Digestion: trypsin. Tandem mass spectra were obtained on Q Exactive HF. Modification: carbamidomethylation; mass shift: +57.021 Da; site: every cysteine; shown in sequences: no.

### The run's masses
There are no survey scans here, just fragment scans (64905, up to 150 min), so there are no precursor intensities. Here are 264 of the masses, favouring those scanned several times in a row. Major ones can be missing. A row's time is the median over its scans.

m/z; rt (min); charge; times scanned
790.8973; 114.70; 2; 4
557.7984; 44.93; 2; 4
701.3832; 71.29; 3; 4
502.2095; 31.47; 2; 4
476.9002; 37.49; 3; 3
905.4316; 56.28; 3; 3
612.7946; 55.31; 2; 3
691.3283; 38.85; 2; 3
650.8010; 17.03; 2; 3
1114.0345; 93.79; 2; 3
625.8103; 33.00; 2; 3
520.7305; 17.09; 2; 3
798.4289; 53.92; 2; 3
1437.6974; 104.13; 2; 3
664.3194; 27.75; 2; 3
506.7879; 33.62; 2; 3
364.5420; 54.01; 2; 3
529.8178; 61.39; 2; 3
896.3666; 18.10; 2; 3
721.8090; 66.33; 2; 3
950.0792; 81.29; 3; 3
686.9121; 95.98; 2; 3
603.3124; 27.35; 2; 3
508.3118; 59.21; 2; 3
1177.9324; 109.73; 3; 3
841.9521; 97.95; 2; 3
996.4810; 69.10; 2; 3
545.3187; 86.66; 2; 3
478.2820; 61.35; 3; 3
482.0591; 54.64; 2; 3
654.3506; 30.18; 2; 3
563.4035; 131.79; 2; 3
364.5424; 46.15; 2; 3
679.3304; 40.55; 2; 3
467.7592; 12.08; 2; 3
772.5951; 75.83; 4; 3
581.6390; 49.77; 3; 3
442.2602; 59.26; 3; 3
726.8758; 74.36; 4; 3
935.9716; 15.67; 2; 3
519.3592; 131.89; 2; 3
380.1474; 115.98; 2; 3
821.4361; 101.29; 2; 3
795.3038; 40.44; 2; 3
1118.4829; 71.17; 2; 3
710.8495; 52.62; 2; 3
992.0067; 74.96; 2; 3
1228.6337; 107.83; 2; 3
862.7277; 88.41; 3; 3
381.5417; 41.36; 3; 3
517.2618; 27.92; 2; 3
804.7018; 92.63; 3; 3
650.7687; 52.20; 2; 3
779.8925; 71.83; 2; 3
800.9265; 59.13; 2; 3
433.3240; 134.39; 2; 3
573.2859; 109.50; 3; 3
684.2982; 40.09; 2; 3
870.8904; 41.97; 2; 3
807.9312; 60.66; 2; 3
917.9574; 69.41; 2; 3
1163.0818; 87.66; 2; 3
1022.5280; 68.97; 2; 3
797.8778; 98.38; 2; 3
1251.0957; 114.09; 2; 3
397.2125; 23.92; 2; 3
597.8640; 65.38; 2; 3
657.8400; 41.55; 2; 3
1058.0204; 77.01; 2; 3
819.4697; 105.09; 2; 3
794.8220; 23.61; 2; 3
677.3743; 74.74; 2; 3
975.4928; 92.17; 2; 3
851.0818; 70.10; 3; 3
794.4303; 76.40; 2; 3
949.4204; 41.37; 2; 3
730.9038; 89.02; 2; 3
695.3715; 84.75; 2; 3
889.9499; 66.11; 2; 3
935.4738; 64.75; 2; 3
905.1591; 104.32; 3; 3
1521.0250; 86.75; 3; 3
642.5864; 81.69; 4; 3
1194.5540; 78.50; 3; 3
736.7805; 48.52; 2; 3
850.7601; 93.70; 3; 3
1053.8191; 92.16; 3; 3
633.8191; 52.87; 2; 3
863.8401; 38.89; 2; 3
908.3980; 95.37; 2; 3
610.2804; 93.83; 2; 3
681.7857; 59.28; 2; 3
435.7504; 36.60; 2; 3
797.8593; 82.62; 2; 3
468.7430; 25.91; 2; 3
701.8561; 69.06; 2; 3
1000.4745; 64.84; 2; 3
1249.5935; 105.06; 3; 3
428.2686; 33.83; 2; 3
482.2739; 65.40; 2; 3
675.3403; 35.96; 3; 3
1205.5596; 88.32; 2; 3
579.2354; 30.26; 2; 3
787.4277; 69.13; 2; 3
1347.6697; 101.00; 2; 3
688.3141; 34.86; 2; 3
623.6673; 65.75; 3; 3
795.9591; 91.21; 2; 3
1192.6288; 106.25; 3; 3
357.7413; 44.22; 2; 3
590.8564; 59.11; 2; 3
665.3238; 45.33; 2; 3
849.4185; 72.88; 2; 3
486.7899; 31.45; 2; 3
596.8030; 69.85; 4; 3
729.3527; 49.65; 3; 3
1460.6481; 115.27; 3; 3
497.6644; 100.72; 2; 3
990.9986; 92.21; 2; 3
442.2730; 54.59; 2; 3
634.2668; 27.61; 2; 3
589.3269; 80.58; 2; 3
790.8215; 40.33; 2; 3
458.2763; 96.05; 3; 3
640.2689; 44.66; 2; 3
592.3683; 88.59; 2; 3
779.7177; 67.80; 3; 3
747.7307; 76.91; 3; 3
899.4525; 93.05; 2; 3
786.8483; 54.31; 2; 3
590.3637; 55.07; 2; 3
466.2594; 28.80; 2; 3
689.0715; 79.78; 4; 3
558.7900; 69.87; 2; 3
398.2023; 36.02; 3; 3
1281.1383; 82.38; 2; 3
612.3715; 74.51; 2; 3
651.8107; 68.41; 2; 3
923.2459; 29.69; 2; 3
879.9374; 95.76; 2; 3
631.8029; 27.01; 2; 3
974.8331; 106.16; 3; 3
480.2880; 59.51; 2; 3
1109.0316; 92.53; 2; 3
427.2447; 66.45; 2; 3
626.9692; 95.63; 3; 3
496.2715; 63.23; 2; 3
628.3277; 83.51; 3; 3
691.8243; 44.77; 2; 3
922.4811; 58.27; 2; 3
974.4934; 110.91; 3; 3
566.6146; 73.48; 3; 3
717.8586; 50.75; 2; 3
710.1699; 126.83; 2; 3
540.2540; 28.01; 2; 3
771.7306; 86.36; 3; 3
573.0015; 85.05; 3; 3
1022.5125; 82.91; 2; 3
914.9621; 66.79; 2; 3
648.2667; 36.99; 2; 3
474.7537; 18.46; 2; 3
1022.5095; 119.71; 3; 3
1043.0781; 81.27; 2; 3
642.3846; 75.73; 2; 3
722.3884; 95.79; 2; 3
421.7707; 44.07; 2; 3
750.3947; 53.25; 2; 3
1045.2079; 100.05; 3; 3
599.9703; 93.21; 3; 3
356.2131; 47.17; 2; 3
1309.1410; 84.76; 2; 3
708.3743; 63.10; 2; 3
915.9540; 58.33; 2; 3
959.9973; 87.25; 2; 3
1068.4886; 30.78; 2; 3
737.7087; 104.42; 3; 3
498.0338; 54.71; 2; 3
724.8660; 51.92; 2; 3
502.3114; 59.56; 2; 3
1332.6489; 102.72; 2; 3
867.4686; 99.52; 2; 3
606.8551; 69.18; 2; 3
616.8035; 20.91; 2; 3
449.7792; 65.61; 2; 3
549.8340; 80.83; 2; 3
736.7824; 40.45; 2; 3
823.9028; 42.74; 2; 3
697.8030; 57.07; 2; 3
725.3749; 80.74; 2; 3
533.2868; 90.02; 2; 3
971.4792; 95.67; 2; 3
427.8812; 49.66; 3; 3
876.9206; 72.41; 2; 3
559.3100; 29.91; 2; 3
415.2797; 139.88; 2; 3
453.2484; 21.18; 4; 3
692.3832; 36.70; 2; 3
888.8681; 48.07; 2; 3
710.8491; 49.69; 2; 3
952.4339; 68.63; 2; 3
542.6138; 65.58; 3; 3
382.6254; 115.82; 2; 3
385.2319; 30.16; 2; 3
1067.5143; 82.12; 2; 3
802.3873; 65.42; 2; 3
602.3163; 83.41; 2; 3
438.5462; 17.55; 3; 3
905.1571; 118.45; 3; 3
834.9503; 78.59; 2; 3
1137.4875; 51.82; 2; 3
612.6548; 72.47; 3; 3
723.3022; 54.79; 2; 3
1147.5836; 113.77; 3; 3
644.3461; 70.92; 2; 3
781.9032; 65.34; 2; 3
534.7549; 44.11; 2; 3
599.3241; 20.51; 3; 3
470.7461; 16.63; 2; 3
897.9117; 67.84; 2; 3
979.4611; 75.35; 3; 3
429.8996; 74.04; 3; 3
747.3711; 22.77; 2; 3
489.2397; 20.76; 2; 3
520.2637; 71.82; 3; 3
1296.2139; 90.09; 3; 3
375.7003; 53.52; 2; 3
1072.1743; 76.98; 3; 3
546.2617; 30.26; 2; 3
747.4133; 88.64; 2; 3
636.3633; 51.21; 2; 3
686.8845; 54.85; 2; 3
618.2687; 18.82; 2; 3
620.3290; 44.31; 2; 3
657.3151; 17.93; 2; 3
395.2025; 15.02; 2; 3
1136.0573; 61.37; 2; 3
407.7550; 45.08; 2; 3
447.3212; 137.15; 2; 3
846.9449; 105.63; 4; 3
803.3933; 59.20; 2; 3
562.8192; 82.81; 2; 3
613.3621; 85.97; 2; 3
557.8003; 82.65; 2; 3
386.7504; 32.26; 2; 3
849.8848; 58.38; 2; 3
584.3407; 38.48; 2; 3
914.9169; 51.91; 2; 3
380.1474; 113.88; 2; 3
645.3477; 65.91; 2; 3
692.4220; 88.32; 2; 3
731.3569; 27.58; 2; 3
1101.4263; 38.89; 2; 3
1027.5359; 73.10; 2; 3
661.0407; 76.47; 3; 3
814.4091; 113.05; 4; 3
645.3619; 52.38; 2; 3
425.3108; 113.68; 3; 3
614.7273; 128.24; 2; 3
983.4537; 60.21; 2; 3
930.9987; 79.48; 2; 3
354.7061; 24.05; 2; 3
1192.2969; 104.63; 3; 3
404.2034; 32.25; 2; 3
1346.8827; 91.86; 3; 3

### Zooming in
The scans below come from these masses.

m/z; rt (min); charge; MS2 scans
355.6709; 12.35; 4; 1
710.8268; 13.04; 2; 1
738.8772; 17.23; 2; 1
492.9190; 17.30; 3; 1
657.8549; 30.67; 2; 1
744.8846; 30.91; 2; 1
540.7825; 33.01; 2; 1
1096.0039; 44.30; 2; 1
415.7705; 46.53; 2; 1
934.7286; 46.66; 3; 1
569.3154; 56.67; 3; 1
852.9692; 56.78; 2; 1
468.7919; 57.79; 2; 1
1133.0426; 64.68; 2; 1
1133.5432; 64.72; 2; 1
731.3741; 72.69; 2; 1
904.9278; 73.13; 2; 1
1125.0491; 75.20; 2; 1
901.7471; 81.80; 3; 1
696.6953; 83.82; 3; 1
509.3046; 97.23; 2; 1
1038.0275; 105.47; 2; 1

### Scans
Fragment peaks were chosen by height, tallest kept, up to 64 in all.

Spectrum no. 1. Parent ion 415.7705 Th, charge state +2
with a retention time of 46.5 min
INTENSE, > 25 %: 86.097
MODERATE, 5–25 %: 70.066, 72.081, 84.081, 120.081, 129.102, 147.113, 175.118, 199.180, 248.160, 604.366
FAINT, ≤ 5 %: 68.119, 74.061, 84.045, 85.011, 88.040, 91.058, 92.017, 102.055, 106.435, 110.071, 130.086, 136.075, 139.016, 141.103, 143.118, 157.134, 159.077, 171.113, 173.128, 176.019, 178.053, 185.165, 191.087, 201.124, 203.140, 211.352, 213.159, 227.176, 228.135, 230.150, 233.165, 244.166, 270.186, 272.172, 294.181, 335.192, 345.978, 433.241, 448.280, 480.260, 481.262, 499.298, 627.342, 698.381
Ion assignments:
| m/z | ion |
|---|---|
| 147.113 | y1 +K |
| 248.160 | y2 +T |
| 335.192 | y3 +S |
| 448.280 | y4 +L |
| 604.366 | y6 +GV |
| 227.176 | b2 +LL |
| 129.102 | y1-H2O |
| 130.086 | y1-NH3 |
| 230.150 | y2-H2O |
| 199.180 | a2 |
| 143.118 | int(LG-CO) |
| 171.113 | int(LG) |
| 173.128 | int(LS-CO) |
| 185.165 | int(VL-CO) |
| 201.124 | int(LS) |
| 213.159 | int(VL) |
| 72.081 | Imm-V |
| 74.061 | Imm-T |
| 84.081 | Imm-K-NH3 |
| 86.097 | Imm-L/I |
Proposed peptides:
1. LLGVLSTK - 0.95

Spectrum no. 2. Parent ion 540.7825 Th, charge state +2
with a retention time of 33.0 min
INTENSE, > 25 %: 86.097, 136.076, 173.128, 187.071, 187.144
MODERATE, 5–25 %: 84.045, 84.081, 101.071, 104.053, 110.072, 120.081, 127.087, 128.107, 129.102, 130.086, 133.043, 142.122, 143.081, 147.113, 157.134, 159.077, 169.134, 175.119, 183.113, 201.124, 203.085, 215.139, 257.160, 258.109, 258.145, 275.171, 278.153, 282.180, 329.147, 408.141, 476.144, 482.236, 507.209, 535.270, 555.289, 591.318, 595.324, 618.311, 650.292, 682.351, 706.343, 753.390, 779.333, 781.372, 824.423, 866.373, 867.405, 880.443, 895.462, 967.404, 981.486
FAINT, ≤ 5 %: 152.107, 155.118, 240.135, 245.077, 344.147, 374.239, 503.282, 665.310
Ion assignments:
| m/z | ion |
|---|---|
| 147.113 | y1 +K |
| 275.171 | y2 +Q |
| 374.239 | y3 +V |
| 503.282 | y4 +E |
| 618.311 | y5 +D |
| 781.372 | y6 +Y |
| 880.443 | y7 +V |
| 981.486 | y8 +T |
| 201.124 | b2 +VT |
| 129.102 | y1-H2O |
| 130.086 | y1-NH3 |
| 257.160 | y2-H2O |
| 258.145 | y2-NH3 |
| 183.113 | b2-H2O |
| 282.180 | b3-H2O |
| 173.128 | a2 |
| 344.147 | int(DEV) |
| 408.141 | int(YDE) |
| 507.209 | int(VYDE) |
| 84.045 | Imm-E-H2O |
| 84.081 | Imm-K-NH3 |
| 101.071 | Imm-Q |
| 136.076 | Imm-Y |
Proposed peptides:
1. VTVYDEVQK - 0.99

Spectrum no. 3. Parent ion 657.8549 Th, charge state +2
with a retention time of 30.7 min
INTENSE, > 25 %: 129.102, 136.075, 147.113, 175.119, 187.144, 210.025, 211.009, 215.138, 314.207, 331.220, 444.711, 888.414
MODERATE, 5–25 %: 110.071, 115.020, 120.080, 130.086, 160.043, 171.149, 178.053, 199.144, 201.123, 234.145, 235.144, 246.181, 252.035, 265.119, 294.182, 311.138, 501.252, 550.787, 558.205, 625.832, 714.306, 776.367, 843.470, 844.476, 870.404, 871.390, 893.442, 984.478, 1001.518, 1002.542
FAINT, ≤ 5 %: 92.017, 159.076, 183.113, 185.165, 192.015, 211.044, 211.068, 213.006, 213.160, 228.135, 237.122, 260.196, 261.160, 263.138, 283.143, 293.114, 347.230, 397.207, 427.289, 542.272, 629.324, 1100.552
Ion assignments:
| m/z | ion |
|---|---|
| 175.119 | y1 +R |
| 331.220 | y2 +R |
| 888.414 | y7 |
| 444.711 | y7 2+ |
| 501.252 | y8 2+ +L |
| 550.787 | y9 2+ +V |
| 215.138 | b2 +TI |
| 314.207 | b3 +V |
| 427.289 | b4 +L |
| 984.478 | b9 |
| 870.404 | y7-H2O |
| 871.390 | y7-NH3 |
| 542.272 | y9-NH3 2+ |
| 187.144 | a2 |
| 558.205 | int(PESED) |
| 714.306 | int(PESEDR) |
Proposed peptides:
1. TIVLPESEDRR - 0.99

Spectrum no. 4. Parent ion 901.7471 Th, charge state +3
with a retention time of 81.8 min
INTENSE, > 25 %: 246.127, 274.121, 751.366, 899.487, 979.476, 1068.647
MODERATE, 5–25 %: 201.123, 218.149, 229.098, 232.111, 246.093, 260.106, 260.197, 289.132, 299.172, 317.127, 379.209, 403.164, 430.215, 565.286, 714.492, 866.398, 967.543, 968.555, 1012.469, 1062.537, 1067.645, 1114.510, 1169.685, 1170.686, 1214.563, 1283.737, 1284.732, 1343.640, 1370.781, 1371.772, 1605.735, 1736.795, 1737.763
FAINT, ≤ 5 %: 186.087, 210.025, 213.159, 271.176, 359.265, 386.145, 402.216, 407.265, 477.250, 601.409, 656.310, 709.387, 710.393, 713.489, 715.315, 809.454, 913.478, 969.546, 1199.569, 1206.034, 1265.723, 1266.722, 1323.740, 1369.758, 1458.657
Ion assignments:
| m/z | ion |
|---|---|
| 218.149 | y2 +AK |
| 899.487 | y8 |
| 1062.537 | y9 +Y |
| 1343.640 | y12 +GSH |
| 1458.657 | y13 +D |
| 1605.735 | y14 +F |
| 1736.795 | y15 +M |
| 1012.469 | y18 2+ +SSI |
| 1114.510 | y20 2+ +GF |
| 1214.563 | y22 2+ +EA |
| 274.121 | b2 +CI |
| 403.164 | b3 +E |
| 201.123 | y2-NH3 |
| 1206.034 | y22-NH3 2+ |
| 246.127 | a2 |
Proposed peptides:
1. CIEAGFSSIMFDGSHYPIEENVAK isolated at M+2 - 0.90

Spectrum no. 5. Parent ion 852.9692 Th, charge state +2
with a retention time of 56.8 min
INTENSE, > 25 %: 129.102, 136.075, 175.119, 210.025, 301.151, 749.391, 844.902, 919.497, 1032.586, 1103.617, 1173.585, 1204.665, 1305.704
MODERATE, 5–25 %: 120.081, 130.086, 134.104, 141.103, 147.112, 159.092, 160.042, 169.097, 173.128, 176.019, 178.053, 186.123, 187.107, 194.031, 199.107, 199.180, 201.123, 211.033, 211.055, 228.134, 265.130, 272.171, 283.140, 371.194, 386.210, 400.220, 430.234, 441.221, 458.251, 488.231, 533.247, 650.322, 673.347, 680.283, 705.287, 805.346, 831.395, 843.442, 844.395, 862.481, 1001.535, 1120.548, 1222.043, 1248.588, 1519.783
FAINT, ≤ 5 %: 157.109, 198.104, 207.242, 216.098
Ion assignments:
| m/z | ion |
|---|---|
| 175.119 | y1 +R |
| 272.171 | y2 +P |
| 386.210 | y3 +N |
| 650.322 | y5 +TY |
| 749.391 | y6 +V |
| 862.481 | y7 +I |
| 919.497 | y8 +G |
| 1032.586 | y9 +L |
| 1103.617 | y10 +A |
| 1204.665 | y11 +T |
| 1305.704 | y12 +T |
| 1519.783 | y14 +DV |
| 186.123 | b2 +GK |
| 301.151 | b3 +D |
| 400.220 | b4 +V |
| 673.347 | b7 +TTA |
| 843.442 | b9 +LG |
| 157.109 | y1-H2O |
| 169.097 | b2-NH3 |
| 283.140 | b3-H2O |
| 173.128 | int(VT-CO) |
| 201.123 | int(VT) |
| 136.075 | Imm-Y |
Proposed peptides:
1. GKDVTTALGIVTYNPR - 0.99

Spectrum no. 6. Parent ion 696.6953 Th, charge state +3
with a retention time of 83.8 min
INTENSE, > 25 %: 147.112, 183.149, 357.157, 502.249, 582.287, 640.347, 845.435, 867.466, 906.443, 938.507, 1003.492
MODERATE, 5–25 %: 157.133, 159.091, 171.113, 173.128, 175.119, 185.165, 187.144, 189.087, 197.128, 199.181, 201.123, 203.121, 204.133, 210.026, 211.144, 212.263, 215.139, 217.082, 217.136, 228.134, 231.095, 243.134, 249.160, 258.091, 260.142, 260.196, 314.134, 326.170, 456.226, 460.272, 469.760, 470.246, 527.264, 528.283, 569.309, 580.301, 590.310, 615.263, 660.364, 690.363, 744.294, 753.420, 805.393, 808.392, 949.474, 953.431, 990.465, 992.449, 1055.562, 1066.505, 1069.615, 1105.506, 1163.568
Ion assignments:
| m/z | ion |
|---|---|
| 147.112 | y1 +K |
| 260.196 | y2 +L |
| 460.272 | y4 +AE |
| 690.363 | y6 +TE |
| 805.393 | y7 +D |
| 906.443 | y8 +T |
| 1003.492 | y9 +P |
| 502.249 | y9 2+ |
| 211.144 | b2 +LP |
| 470.246 | b4 +CV |
| 569.309 | b5 +V |
| 640.347 | b6 +A |
| 753.420 | b7 +I |
| 867.466 | b8 +N |
| 938.507 | b9 +A |
| 183.149 | a2 |
| 171.113 | int(VA) |
| 189.087 | int(TD-CO) |
| 215.139 | int(EL-CO) |
| 217.082 | int(TD) |
| 228.134 | int(IN) |
| 231.095 | int(TE) |
| 243.134 | int(EL) |
| 258.091 | int(PC) |
| 314.134 | int(PTD) |
| 357.157 | int(PCV) |
| 456.226 | int(PCVV) |
| 527.264 | int(PCVVA) |
| 615.263 | int(PTDTEA) |
Proposed peptides:
1. LPCVVAINAFPTDTEAELK - 0.99

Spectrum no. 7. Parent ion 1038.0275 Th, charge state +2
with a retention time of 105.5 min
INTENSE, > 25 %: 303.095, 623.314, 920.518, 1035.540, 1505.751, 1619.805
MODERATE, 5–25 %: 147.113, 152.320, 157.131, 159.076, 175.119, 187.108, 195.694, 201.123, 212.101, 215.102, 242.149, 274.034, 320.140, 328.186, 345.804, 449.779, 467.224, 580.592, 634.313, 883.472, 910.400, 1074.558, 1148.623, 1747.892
Ion assignments:
| m/z | ion |
|---|---|
| 175.119 | y1 +R |
| 467.224 | y3 +YE |
| 623.314 | y5 +GV |
| 920.518 | y8 +ALI |
| 1035.540 | y9 +D |
| 1148.623 | y10 +L |
| 1505.751 | y13 +PEM |
| 1619.805 | y14 +N |
| 215.102 | b2 +DV |
| 328.186 | b3 +L |
| 910.400 | b8-NH3 |
| 187.108 | a2 |
| 212.101 | int(NP) |
| 242.149 | int(LQ) |
Proposed peptides:
1. DVLQNPEMLDALIGVYER - 0.99

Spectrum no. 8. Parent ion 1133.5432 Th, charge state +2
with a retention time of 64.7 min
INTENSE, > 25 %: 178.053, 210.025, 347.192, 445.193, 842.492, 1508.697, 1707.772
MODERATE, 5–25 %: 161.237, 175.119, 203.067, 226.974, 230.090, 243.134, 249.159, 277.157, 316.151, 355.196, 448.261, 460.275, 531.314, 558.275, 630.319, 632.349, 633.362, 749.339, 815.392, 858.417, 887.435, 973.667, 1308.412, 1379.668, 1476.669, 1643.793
Ion assignments:
| m/z | ion |
|---|---|
| 347.192 | y3 +AEK |
| 460.275 | y4 +I |
| 531.314 | y5 +A |
| 842.492 | y8 +PIT |
| 1379.668 | y12 |
| 1508.697 | y13 +E |
| 1707.772 | y15 +AQ |
| 203.067 | b2 +SD |
| 316.151 | b3 +I |
| 445.193 | b4 +E |
| 558.275 | b5 +I |
| 1643.793 | y15-CH4SO |
| 243.134 | int(IE) |
Proposed peptides:
1. SDIEIAQECTM[+15.9949]Q[+0.9840]PITAIAEK isolated at M+1 - 0.90

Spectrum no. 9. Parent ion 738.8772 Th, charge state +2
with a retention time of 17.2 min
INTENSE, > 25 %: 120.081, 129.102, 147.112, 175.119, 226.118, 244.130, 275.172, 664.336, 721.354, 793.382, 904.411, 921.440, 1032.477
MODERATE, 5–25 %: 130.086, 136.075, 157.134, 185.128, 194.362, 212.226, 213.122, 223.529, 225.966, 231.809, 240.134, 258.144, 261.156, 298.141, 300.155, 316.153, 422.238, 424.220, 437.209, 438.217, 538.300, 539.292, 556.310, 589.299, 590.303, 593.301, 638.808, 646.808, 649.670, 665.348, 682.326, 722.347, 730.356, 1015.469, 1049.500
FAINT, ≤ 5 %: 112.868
Ion assignments:
| m/z | ion |
|---|---|
| 147.112 | y1 +K |
| 275.172 | y2 +Q |
| 422.238 | y3 +F |
| 593.301 | y5 +GN |
| 664.336 | y6 +A |
| 793.382 | y7 +E |
| 921.440 | y8 +Q |
| 1049.500 | y9 +Q |
| 589.299 | y10 2+ +K |
| 646.808 | y11 2+ +D |
| 682.326 | y12 2+ +A |
| 185.128 | b2 +IA |
| 300.155 | b3 +D |
| 556.310 | b5 +KQ |
| 129.102 | y1-H2O |
| 130.086 | y1-NH3 |
| 258.144 | y2-NH3 |
| 904.411 | y8-NH3 |
| 1032.477 | y9-NH3 |
| 538.300 | b5-H2O |
| 157.134 | a2 |
| 730.356 | precursor-NH3 2+ |
| 244.130 | int(DK) |
| 120.081 | Imm-F |
Proposed peptides:
1. IADKQQEAGNFQK - 0.99

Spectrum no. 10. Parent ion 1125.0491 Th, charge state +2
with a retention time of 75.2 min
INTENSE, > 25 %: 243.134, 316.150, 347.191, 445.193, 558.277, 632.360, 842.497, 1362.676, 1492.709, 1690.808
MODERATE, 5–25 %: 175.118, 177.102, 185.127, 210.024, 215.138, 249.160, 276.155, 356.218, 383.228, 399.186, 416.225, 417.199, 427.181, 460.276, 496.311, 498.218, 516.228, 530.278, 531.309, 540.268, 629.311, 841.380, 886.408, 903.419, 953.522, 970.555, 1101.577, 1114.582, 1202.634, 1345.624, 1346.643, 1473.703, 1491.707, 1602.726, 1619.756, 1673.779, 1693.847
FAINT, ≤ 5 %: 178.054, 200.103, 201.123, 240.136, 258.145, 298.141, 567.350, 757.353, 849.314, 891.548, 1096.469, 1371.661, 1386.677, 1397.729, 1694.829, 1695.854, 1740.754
Ion assignments:
| m/z | ion |
|---|---|
| 276.155 | y2 +EK |
| 347.191 | y3 +A |
| 460.276 | y4 +I |
| 531.309 | y5 +A |
| 632.360 | y6 +T |
| 842.497 | y8 +PI |
| 970.555 | y9 +Q |
| 1202.634 | y11 +TM |
| 1362.676 | y12 +C |
| 1491.707 | y13 +E |
| 1619.756 | y14 +Q |
| 1690.808 | y15 +A |
| 316.150 | b3 +SDI |
| 445.193 | b4 +E |
| 558.277 | b5 +I |
| 629.311 | b6 +A |
| 886.408 | b8 +QE |
| 258.145 | y2-H2O |
| 953.522 | y9-NH3 |
| 1473.703 | y13-H2O |
| 1673.779 | y15-NH3 |
| 298.141 | b3-H2O |
| 427.181 | b4-H2O |
| 540.268 | b5-H2O |
| 417.199 | a4 |
| 530.278 | a5 |
| 185.127 | int(IA) |
| 200.103 | int(AQ) |
| 215.138 | int(IT) |
| 243.134 | int(IE) |
| 356.218 | int(IEI) |
| 383.228 | int(PITA) |
| 496.311 | int(PITAI) |
| 567.350 | int(PITAIA) |
| 1492.709 | y13 iso1 |
Proposed peptides:
1. SDIEIAQECTMQPITAIAEK isolated at M+1 - 0.99

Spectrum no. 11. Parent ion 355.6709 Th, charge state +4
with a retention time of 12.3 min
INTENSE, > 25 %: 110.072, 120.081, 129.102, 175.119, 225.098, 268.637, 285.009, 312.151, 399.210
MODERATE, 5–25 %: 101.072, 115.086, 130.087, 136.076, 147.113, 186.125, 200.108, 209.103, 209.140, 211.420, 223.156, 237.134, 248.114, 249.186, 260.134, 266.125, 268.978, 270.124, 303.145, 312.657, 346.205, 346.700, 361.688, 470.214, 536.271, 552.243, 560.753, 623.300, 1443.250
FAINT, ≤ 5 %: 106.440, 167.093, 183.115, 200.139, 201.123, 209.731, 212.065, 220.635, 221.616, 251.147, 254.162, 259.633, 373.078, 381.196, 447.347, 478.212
Ion assignments:
| m/z | ion |
|---|---|
| 175.119 | y1 +R |
| 399.210 | y3 +SH |
| 200.108 | y3 2+ |
| 536.271 | y4 +H |
| 268.637 | y4 2+ |
| 623.300 | y5 +S |
| 312.151 | y5 2+ |
| 361.688 | y6 2+ +V |
| 266.125 | b3 +GAH |
| 470.214 | b5 +FG |
| 381.196 | y3-H2O |
| 259.633 | y4-H2O 2+ |
| 303.145 | y5-H2O 2+ |
| 248.114 | b3-H2O |
| 101.072 | a2 |
| 209.103 | int(AH) |
| 225.098 | int(SH) |
| 110.072 | Imm-H |
| 120.081 | Imm-F |
Proposed peptides:
1. GAHFGNNVSHSHR - 0.99

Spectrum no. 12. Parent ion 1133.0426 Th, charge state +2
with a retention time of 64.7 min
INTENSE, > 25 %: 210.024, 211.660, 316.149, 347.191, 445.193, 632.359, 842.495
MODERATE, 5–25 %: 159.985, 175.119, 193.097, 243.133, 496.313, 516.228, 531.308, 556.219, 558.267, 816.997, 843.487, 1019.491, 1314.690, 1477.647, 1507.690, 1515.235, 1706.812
Ion assignments:
| m/z | ion |
|---|---|
| 347.191 | y3 +AEK |
| 531.308 | y5 +AI |
| 632.359 | y6 +T |
| 842.495 | y8 +PI |
| 1507.690 | y13 |
| 1706.812 | y15 +AQ |
| 316.149 | b3 +SDI |
| 445.193 | b4 +E |
| 558.267 | b5 +I |
| 243.133 | int(IE) |
| 496.313 | int(PITAI) |
Proposed peptides:
1. SDIEIAQECTM[+15.9949]QPITAIAEK isolated at M+1 - 0.90

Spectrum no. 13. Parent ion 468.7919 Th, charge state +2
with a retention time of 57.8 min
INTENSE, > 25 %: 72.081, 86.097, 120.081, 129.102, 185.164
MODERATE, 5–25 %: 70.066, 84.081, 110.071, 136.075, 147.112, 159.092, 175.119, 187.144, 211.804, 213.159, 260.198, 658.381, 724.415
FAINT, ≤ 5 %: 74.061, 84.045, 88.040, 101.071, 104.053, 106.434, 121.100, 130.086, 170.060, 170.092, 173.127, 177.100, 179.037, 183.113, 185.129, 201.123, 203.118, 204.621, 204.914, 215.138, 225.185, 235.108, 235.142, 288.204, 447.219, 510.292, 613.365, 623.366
Ion assignments:
| m/z | ion |
|---|---|
| 147.112 | y1 +K |
| 260.198 | y2 +L |
| 510.292 | y4 +SY |
| 623.366 | y5 +L |
| 724.415 | y6 +T |
| 213.159 | b2 +VL |
| 129.102 | y1-H2O |
| 130.086 | y1-NH3 |
| 185.164 | a2 |
| 173.127 | int(LS-CO) |
| 183.113 | int(LS-H2O) |
| 187.144 | int(LT-CO) |
| 201.123 | int(LS) |
| 215.138 | int(LT) |
| 72.081 | Imm-V |
| 74.061 | Imm-T |
| 84.081 | Imm-K-NH3 |
| 86.097 | Imm-L/I |
| 136.075 | Imm-Y |
Proposed peptides:
1. VLTLSYLK - 0.75

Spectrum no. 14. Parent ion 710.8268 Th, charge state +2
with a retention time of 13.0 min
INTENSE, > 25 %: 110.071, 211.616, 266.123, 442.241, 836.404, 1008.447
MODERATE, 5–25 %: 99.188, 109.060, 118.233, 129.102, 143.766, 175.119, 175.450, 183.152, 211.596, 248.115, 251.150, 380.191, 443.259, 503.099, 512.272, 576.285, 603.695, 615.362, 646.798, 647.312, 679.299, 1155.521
Ion assignments:
| m/z | ion |
|---|---|
| 175.119 | y1 +R |
| 836.404 | y7 |
| 1008.447 | y9 +GN[+0.9840] |
| 1155.521 | y10 +F |
| 646.798 | y11 2+ +H |
| 266.123 | b3 +GAH |
| 248.115 | b3-H2O |
| 110.071 | Imm-H |
Proposed peptides:
1. GAHFGN[+0.9840]NVSHSHR - 0.85

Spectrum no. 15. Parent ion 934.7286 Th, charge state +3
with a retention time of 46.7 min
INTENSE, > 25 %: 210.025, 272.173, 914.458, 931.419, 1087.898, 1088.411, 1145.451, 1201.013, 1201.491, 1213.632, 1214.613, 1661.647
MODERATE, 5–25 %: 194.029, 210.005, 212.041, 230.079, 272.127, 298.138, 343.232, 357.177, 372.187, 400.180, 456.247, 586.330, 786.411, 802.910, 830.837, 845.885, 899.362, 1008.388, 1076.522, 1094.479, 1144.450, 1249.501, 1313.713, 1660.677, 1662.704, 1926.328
Ion assignments:
| m/z | ion |
|---|---|
| 931.419 | y8 |
| 1094.479 | y9 +Y |
| 1660.677 | y14 |
| 830.837 | y14 2+ |
| 899.362 | y15 2+ +H |
| 1087.898 | y18 2+ +CGC |
| 1144.450 | y19 2+ +L |
| 400.180 | b5 |
| 372.187 | a5 |
Proposed peptides:
1. GADGVILCGCHPGDCHYSTGNYYAR isolated at M+2 - 0.90

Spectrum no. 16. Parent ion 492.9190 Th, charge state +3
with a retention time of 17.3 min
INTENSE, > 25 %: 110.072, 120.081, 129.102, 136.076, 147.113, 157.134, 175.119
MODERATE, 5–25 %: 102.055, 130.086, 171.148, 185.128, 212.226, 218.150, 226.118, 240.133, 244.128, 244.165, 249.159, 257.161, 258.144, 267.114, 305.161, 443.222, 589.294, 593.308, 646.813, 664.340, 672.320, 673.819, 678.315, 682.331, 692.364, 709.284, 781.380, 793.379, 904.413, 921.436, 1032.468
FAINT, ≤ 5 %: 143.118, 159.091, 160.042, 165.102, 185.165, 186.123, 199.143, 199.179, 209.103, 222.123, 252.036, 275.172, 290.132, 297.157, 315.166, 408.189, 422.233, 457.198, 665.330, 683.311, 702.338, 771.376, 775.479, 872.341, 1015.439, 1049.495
The same neutral mass as scan 9, at another charge and at about the same time. Shared peaks include that scan's y5, y6, y7, y8, y9, y10 2+, y11 2+ and y12 2+.
Ion assignments:
| m/z | ion |
|---|---|
| 147.113 | y1 +K |
| 275.172 | y2 +Q |
| 422.233 | y3 +F |
| 593.308 | y5 +GN |
| 297.157 | y5 2+ |
| 664.340 | y6 +A |
| 793.379 | y7 +E |
| 921.436 | y8 +Q |
| 1049.495 | y9 +Q |
| 589.294 | y10 2+ +K |
| 646.813 | y11 2+ +D |
| 682.331 | y12 2+ +A |
| 185.128 | b2 +IA |
| 129.102 | y1-H2O |
| 130.086 | y1-NH3 |
| 257.161 | y2-H2O |
| 258.144 | y2-NH3 |
| 904.413 | y8-NH3 |
| 1032.468 | y9-NH3 |
| 673.819 | y12-NH3 2+ |
| 157.134 | a2 |
| 244.128 | int(DK) |
| 315.166 | int(ADK) |
| 443.222 | int(ADKQ) |
| 102.055 | Imm-E |
| 120.081 | Imm-F |
Proposed peptides:
1. IADKQQEAGNFQK - 0.99

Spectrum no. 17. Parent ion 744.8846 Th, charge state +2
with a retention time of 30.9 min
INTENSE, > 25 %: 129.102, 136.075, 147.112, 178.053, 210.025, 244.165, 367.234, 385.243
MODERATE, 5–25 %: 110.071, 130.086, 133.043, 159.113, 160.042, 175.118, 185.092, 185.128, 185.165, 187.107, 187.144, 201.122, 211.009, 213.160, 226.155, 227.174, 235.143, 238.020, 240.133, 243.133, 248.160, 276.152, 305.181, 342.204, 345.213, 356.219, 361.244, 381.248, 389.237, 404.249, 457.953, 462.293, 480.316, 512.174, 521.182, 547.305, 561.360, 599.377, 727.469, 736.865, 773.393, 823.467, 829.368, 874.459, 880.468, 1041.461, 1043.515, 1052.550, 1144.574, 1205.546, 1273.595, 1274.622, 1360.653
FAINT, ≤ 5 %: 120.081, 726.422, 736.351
Ion assignments:
| m/z | ion |
|---|---|
| 147.112 | y1 +K |
| 244.165 | y2 +P |
| 345.213 | y3 +T |
| 547.305 | y5 +TT |
| 823.467 | y7 +YI |
| 880.468 | y8 +G |
| 1360.653 | y12 |
| 829.368 | b7 |
| 1043.515 | b9 +IT |
| 1144.574 | b10 +T |
| 129.102 | y1-H2O |
| 130.086 | y1-NH3 |
| 226.155 | y2-H2O |
| 136.075 | Imm-Y |
Proposed peptides:
1. KSETYGYITTTPK - 0.99

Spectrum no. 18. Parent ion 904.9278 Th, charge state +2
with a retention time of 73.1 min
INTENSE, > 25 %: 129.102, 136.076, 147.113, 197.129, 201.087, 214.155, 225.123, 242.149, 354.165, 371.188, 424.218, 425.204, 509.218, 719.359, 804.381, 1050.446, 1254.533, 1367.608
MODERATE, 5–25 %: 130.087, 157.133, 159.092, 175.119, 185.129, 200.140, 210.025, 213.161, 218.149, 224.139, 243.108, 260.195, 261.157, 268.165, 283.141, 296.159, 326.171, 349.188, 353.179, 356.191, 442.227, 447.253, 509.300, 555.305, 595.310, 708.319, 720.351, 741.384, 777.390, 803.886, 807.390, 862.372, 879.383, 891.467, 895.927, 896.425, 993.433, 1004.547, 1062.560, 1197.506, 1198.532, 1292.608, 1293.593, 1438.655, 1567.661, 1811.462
Ion assignments:
| m/z | ion |
|---|---|
| 147.113 | y1 +K |
| 218.149 | y2 +A |
| 349.188 | y3 +M |
| 509.218 | y4 +C |
| 719.359 | y6 +PI |
| 879.383 | y7 +C |
| 993.433 | y8 +N |
| 1050.446 | y9 +G |
| 1197.506 | y10 +F |
| 1254.533 | y11 +G |
| 1367.608 | y12 +L |
| 1438.655 | y13 +A |
| 242.149 | b2 +QL |
| 371.188 | b3 +E |
| 442.227 | b4 +A |
| 555.305 | b5 +L |
| 129.102 | y1-H2O |
| 130.087 | y1-NH3 |
| 200.140 | y2-H2O |
| 862.372 | y7-NH3 |
| 224.139 | b2-H2O |
| 225.123 | b2-NH3 |
| 353.179 | b3-H2O |
| 354.165 | b3-NH3 |
| 424.218 | b4-H2O |
| 425.204 | b4-NH3 |
| 595.310 | b6-NH3 |
| 741.384 | b7-H2O |
| 214.155 | a2 |
| 895.927 | precursor-H2O 2+ |
| 896.425 | precursor-NH3 2+ |
| 157.133 | int(AL-CO) |
| 185.129 | int(AL) |
| 201.087 | int(EA) |
Proposed peptides:
1. QLEALGFGNCPICMAK - 0.99

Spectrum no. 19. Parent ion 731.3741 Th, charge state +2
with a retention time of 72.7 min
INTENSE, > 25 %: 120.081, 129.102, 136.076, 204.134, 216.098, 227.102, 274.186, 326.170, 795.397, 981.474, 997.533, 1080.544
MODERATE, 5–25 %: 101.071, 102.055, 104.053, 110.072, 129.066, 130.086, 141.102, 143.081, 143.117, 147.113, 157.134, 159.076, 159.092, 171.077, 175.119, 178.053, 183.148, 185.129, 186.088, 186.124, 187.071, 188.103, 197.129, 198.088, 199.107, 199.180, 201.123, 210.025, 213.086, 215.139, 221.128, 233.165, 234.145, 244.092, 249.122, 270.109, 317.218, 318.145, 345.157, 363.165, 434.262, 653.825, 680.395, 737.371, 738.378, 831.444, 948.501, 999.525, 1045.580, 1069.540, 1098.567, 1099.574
Ion assignments:
| m/z | ion |
|---|---|
| 147.113 | y1 +K |
| 234.145 | y2 +S |
| 434.262 | y4 +SL |
| 680.395 | y6 +FV |
| 997.533 | y9 +PGY |
| 1098.567 | y10 +T |
| 216.098 | b2 +NT |
| 363.165 | b3 +F |
| 129.102 | y1-H2O |
| 130.086 | y1-NH3 |
| 198.088 | b2-H2O |
| 345.157 | b3-H2O |
| 188.103 | a2 |
| 318.145 | int(PGY) |
| 120.081 | Imm-F |
| 136.076 | Imm-Y |
| 1099.574 | y10 iso1 |
Proposed peptides:
1. NTFTPGYFVSLSK isolated at M+1 - 0.99

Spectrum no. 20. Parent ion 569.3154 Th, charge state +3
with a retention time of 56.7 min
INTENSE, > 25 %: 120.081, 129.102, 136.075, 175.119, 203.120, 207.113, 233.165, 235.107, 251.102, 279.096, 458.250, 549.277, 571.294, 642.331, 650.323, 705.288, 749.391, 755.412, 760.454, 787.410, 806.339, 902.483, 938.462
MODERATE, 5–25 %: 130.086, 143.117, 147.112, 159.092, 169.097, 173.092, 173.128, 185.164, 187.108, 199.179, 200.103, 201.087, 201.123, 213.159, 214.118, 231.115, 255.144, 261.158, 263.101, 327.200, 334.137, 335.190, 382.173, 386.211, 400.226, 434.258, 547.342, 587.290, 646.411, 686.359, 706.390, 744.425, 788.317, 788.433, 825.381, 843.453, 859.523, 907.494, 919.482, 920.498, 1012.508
Ion assignments:
| m/z | ion |
|---|---|
| 175.119 | y1 +R |
| 386.211 | y3 +NP |
| 549.277 | y4 +Y |
| 650.323 | y5 +T |
| 749.391 | y6 +V |
| 919.482 | y8 +GI |
| 400.226 | b4 |
| 843.453 | b9 |
| 255.144 | y2-NH3 |
| 902.483 | y8-NH3 |
| 169.097 | b2-NH3 |
| 136.075 | Imm-Y |
Proposed peptides:
1. GKDVTTALGIVTYNPR isolated at M+1 - 0.99

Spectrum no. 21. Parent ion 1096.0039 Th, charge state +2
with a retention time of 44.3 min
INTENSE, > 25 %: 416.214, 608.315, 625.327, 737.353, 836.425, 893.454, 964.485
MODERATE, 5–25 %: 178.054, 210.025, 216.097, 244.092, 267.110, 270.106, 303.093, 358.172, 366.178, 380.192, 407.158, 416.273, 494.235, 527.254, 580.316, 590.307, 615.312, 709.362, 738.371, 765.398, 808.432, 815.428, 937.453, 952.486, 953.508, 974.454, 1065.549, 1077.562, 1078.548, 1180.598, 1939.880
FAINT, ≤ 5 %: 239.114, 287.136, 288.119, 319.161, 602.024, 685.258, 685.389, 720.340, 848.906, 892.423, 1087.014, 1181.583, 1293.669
Ion assignments:
| m/z | ion |
|---|---|
| 319.161 | y3 +GDK |
| 416.214 | y4 +P |
| 615.312 | y6 +AQ |
| 815.428 | y8 +TV |
| 952.486 | y9 +H |
| 1065.549 | y10 +L |
| 1180.598 | y11 +D |
| 1293.669 | y12 +I |
| 848.906 | y16 2+ |
| 892.423 | y17 2+ +S |
| 244.092 | b2 +NE |
| 407.158 | b3 +Y |
| 527.254 | y5-NH3 |
| 216.097 | a2 |
| 270.106 | int(PGD) |
| 366.178 | int(DLH) |
Proposed peptides:
1. NEYSNDSSIDLHTVAQPGDK isolated at M+1 - 0.98

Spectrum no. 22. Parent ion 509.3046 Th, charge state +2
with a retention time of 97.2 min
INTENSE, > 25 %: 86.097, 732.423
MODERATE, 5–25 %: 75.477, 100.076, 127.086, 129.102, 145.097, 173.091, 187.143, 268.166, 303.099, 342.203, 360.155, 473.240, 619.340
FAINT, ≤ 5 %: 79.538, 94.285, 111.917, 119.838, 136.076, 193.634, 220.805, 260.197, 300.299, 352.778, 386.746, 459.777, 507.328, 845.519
Ion assignments:
| m/z | ion |
|---|---|
| 260.197 | y2 +LK |
| 619.340 | y5 +DML |
| 732.423 | y6 +L |
| 845.519 | y7 +I |
| 173.091 | b2 +AT |
| 129.102 | y1-H2O |
| 268.166 | b3-H2O |
| 145.097 | a2 |
| 342.203 | int(ILD) |
| 360.155 | int(LDM) |
| 473.240 | int(ILDM) |
| 86.097 | Imm-L/I |
Proposed peptides:
1. ATILDMLLK - 0.80

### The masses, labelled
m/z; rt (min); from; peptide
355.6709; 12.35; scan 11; GAHFGNNVSHSHR
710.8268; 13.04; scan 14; GAHFGN[+0.9840]NVSHSHR
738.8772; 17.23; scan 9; IADKQQEAGNFQK
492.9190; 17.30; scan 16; IADKQQEAGNFQK
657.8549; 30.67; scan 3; TIVLPESEDRR
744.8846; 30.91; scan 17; KSETYGYITTTPK
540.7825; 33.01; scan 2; VTVYDEVQK
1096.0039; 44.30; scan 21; NEYSNDSSIDLHTVAQPGDK isolated at M+1
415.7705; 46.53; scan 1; LLGVLSTK
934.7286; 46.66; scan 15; GADGVILCGCHPGDCHYSTGNYYAR isolated at M+2
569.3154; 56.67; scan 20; GKDVTTALGIVTYNPR isolated at M+1
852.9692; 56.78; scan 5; GKDVTTALGIVTYNPR
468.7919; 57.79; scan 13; VLTLSYLK (uncertain)
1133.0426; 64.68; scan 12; SDIEIAQECTM[+15.9949]QPITAIAEK isolated at M+1
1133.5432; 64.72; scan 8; SDIEIAQECTM[+15.9949]Q[+0.9840]PITAIAEK isolated at M+1
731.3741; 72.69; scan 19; NTFTPGYFVSLSK isolated at M+1
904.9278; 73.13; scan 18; QLEALGFGNCPICMAK
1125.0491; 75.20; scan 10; SDIEIAQECTMQPITAIAEK isolated at M+1
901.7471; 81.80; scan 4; CIEAGFSSIMFDGSHYPIEENVAK isolated at M+2
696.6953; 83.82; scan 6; LPCVVAINAFPTDTEAELK
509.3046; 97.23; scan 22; ATILDMLLK (uncertain)
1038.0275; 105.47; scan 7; DVLQNPEMLDALIGVYER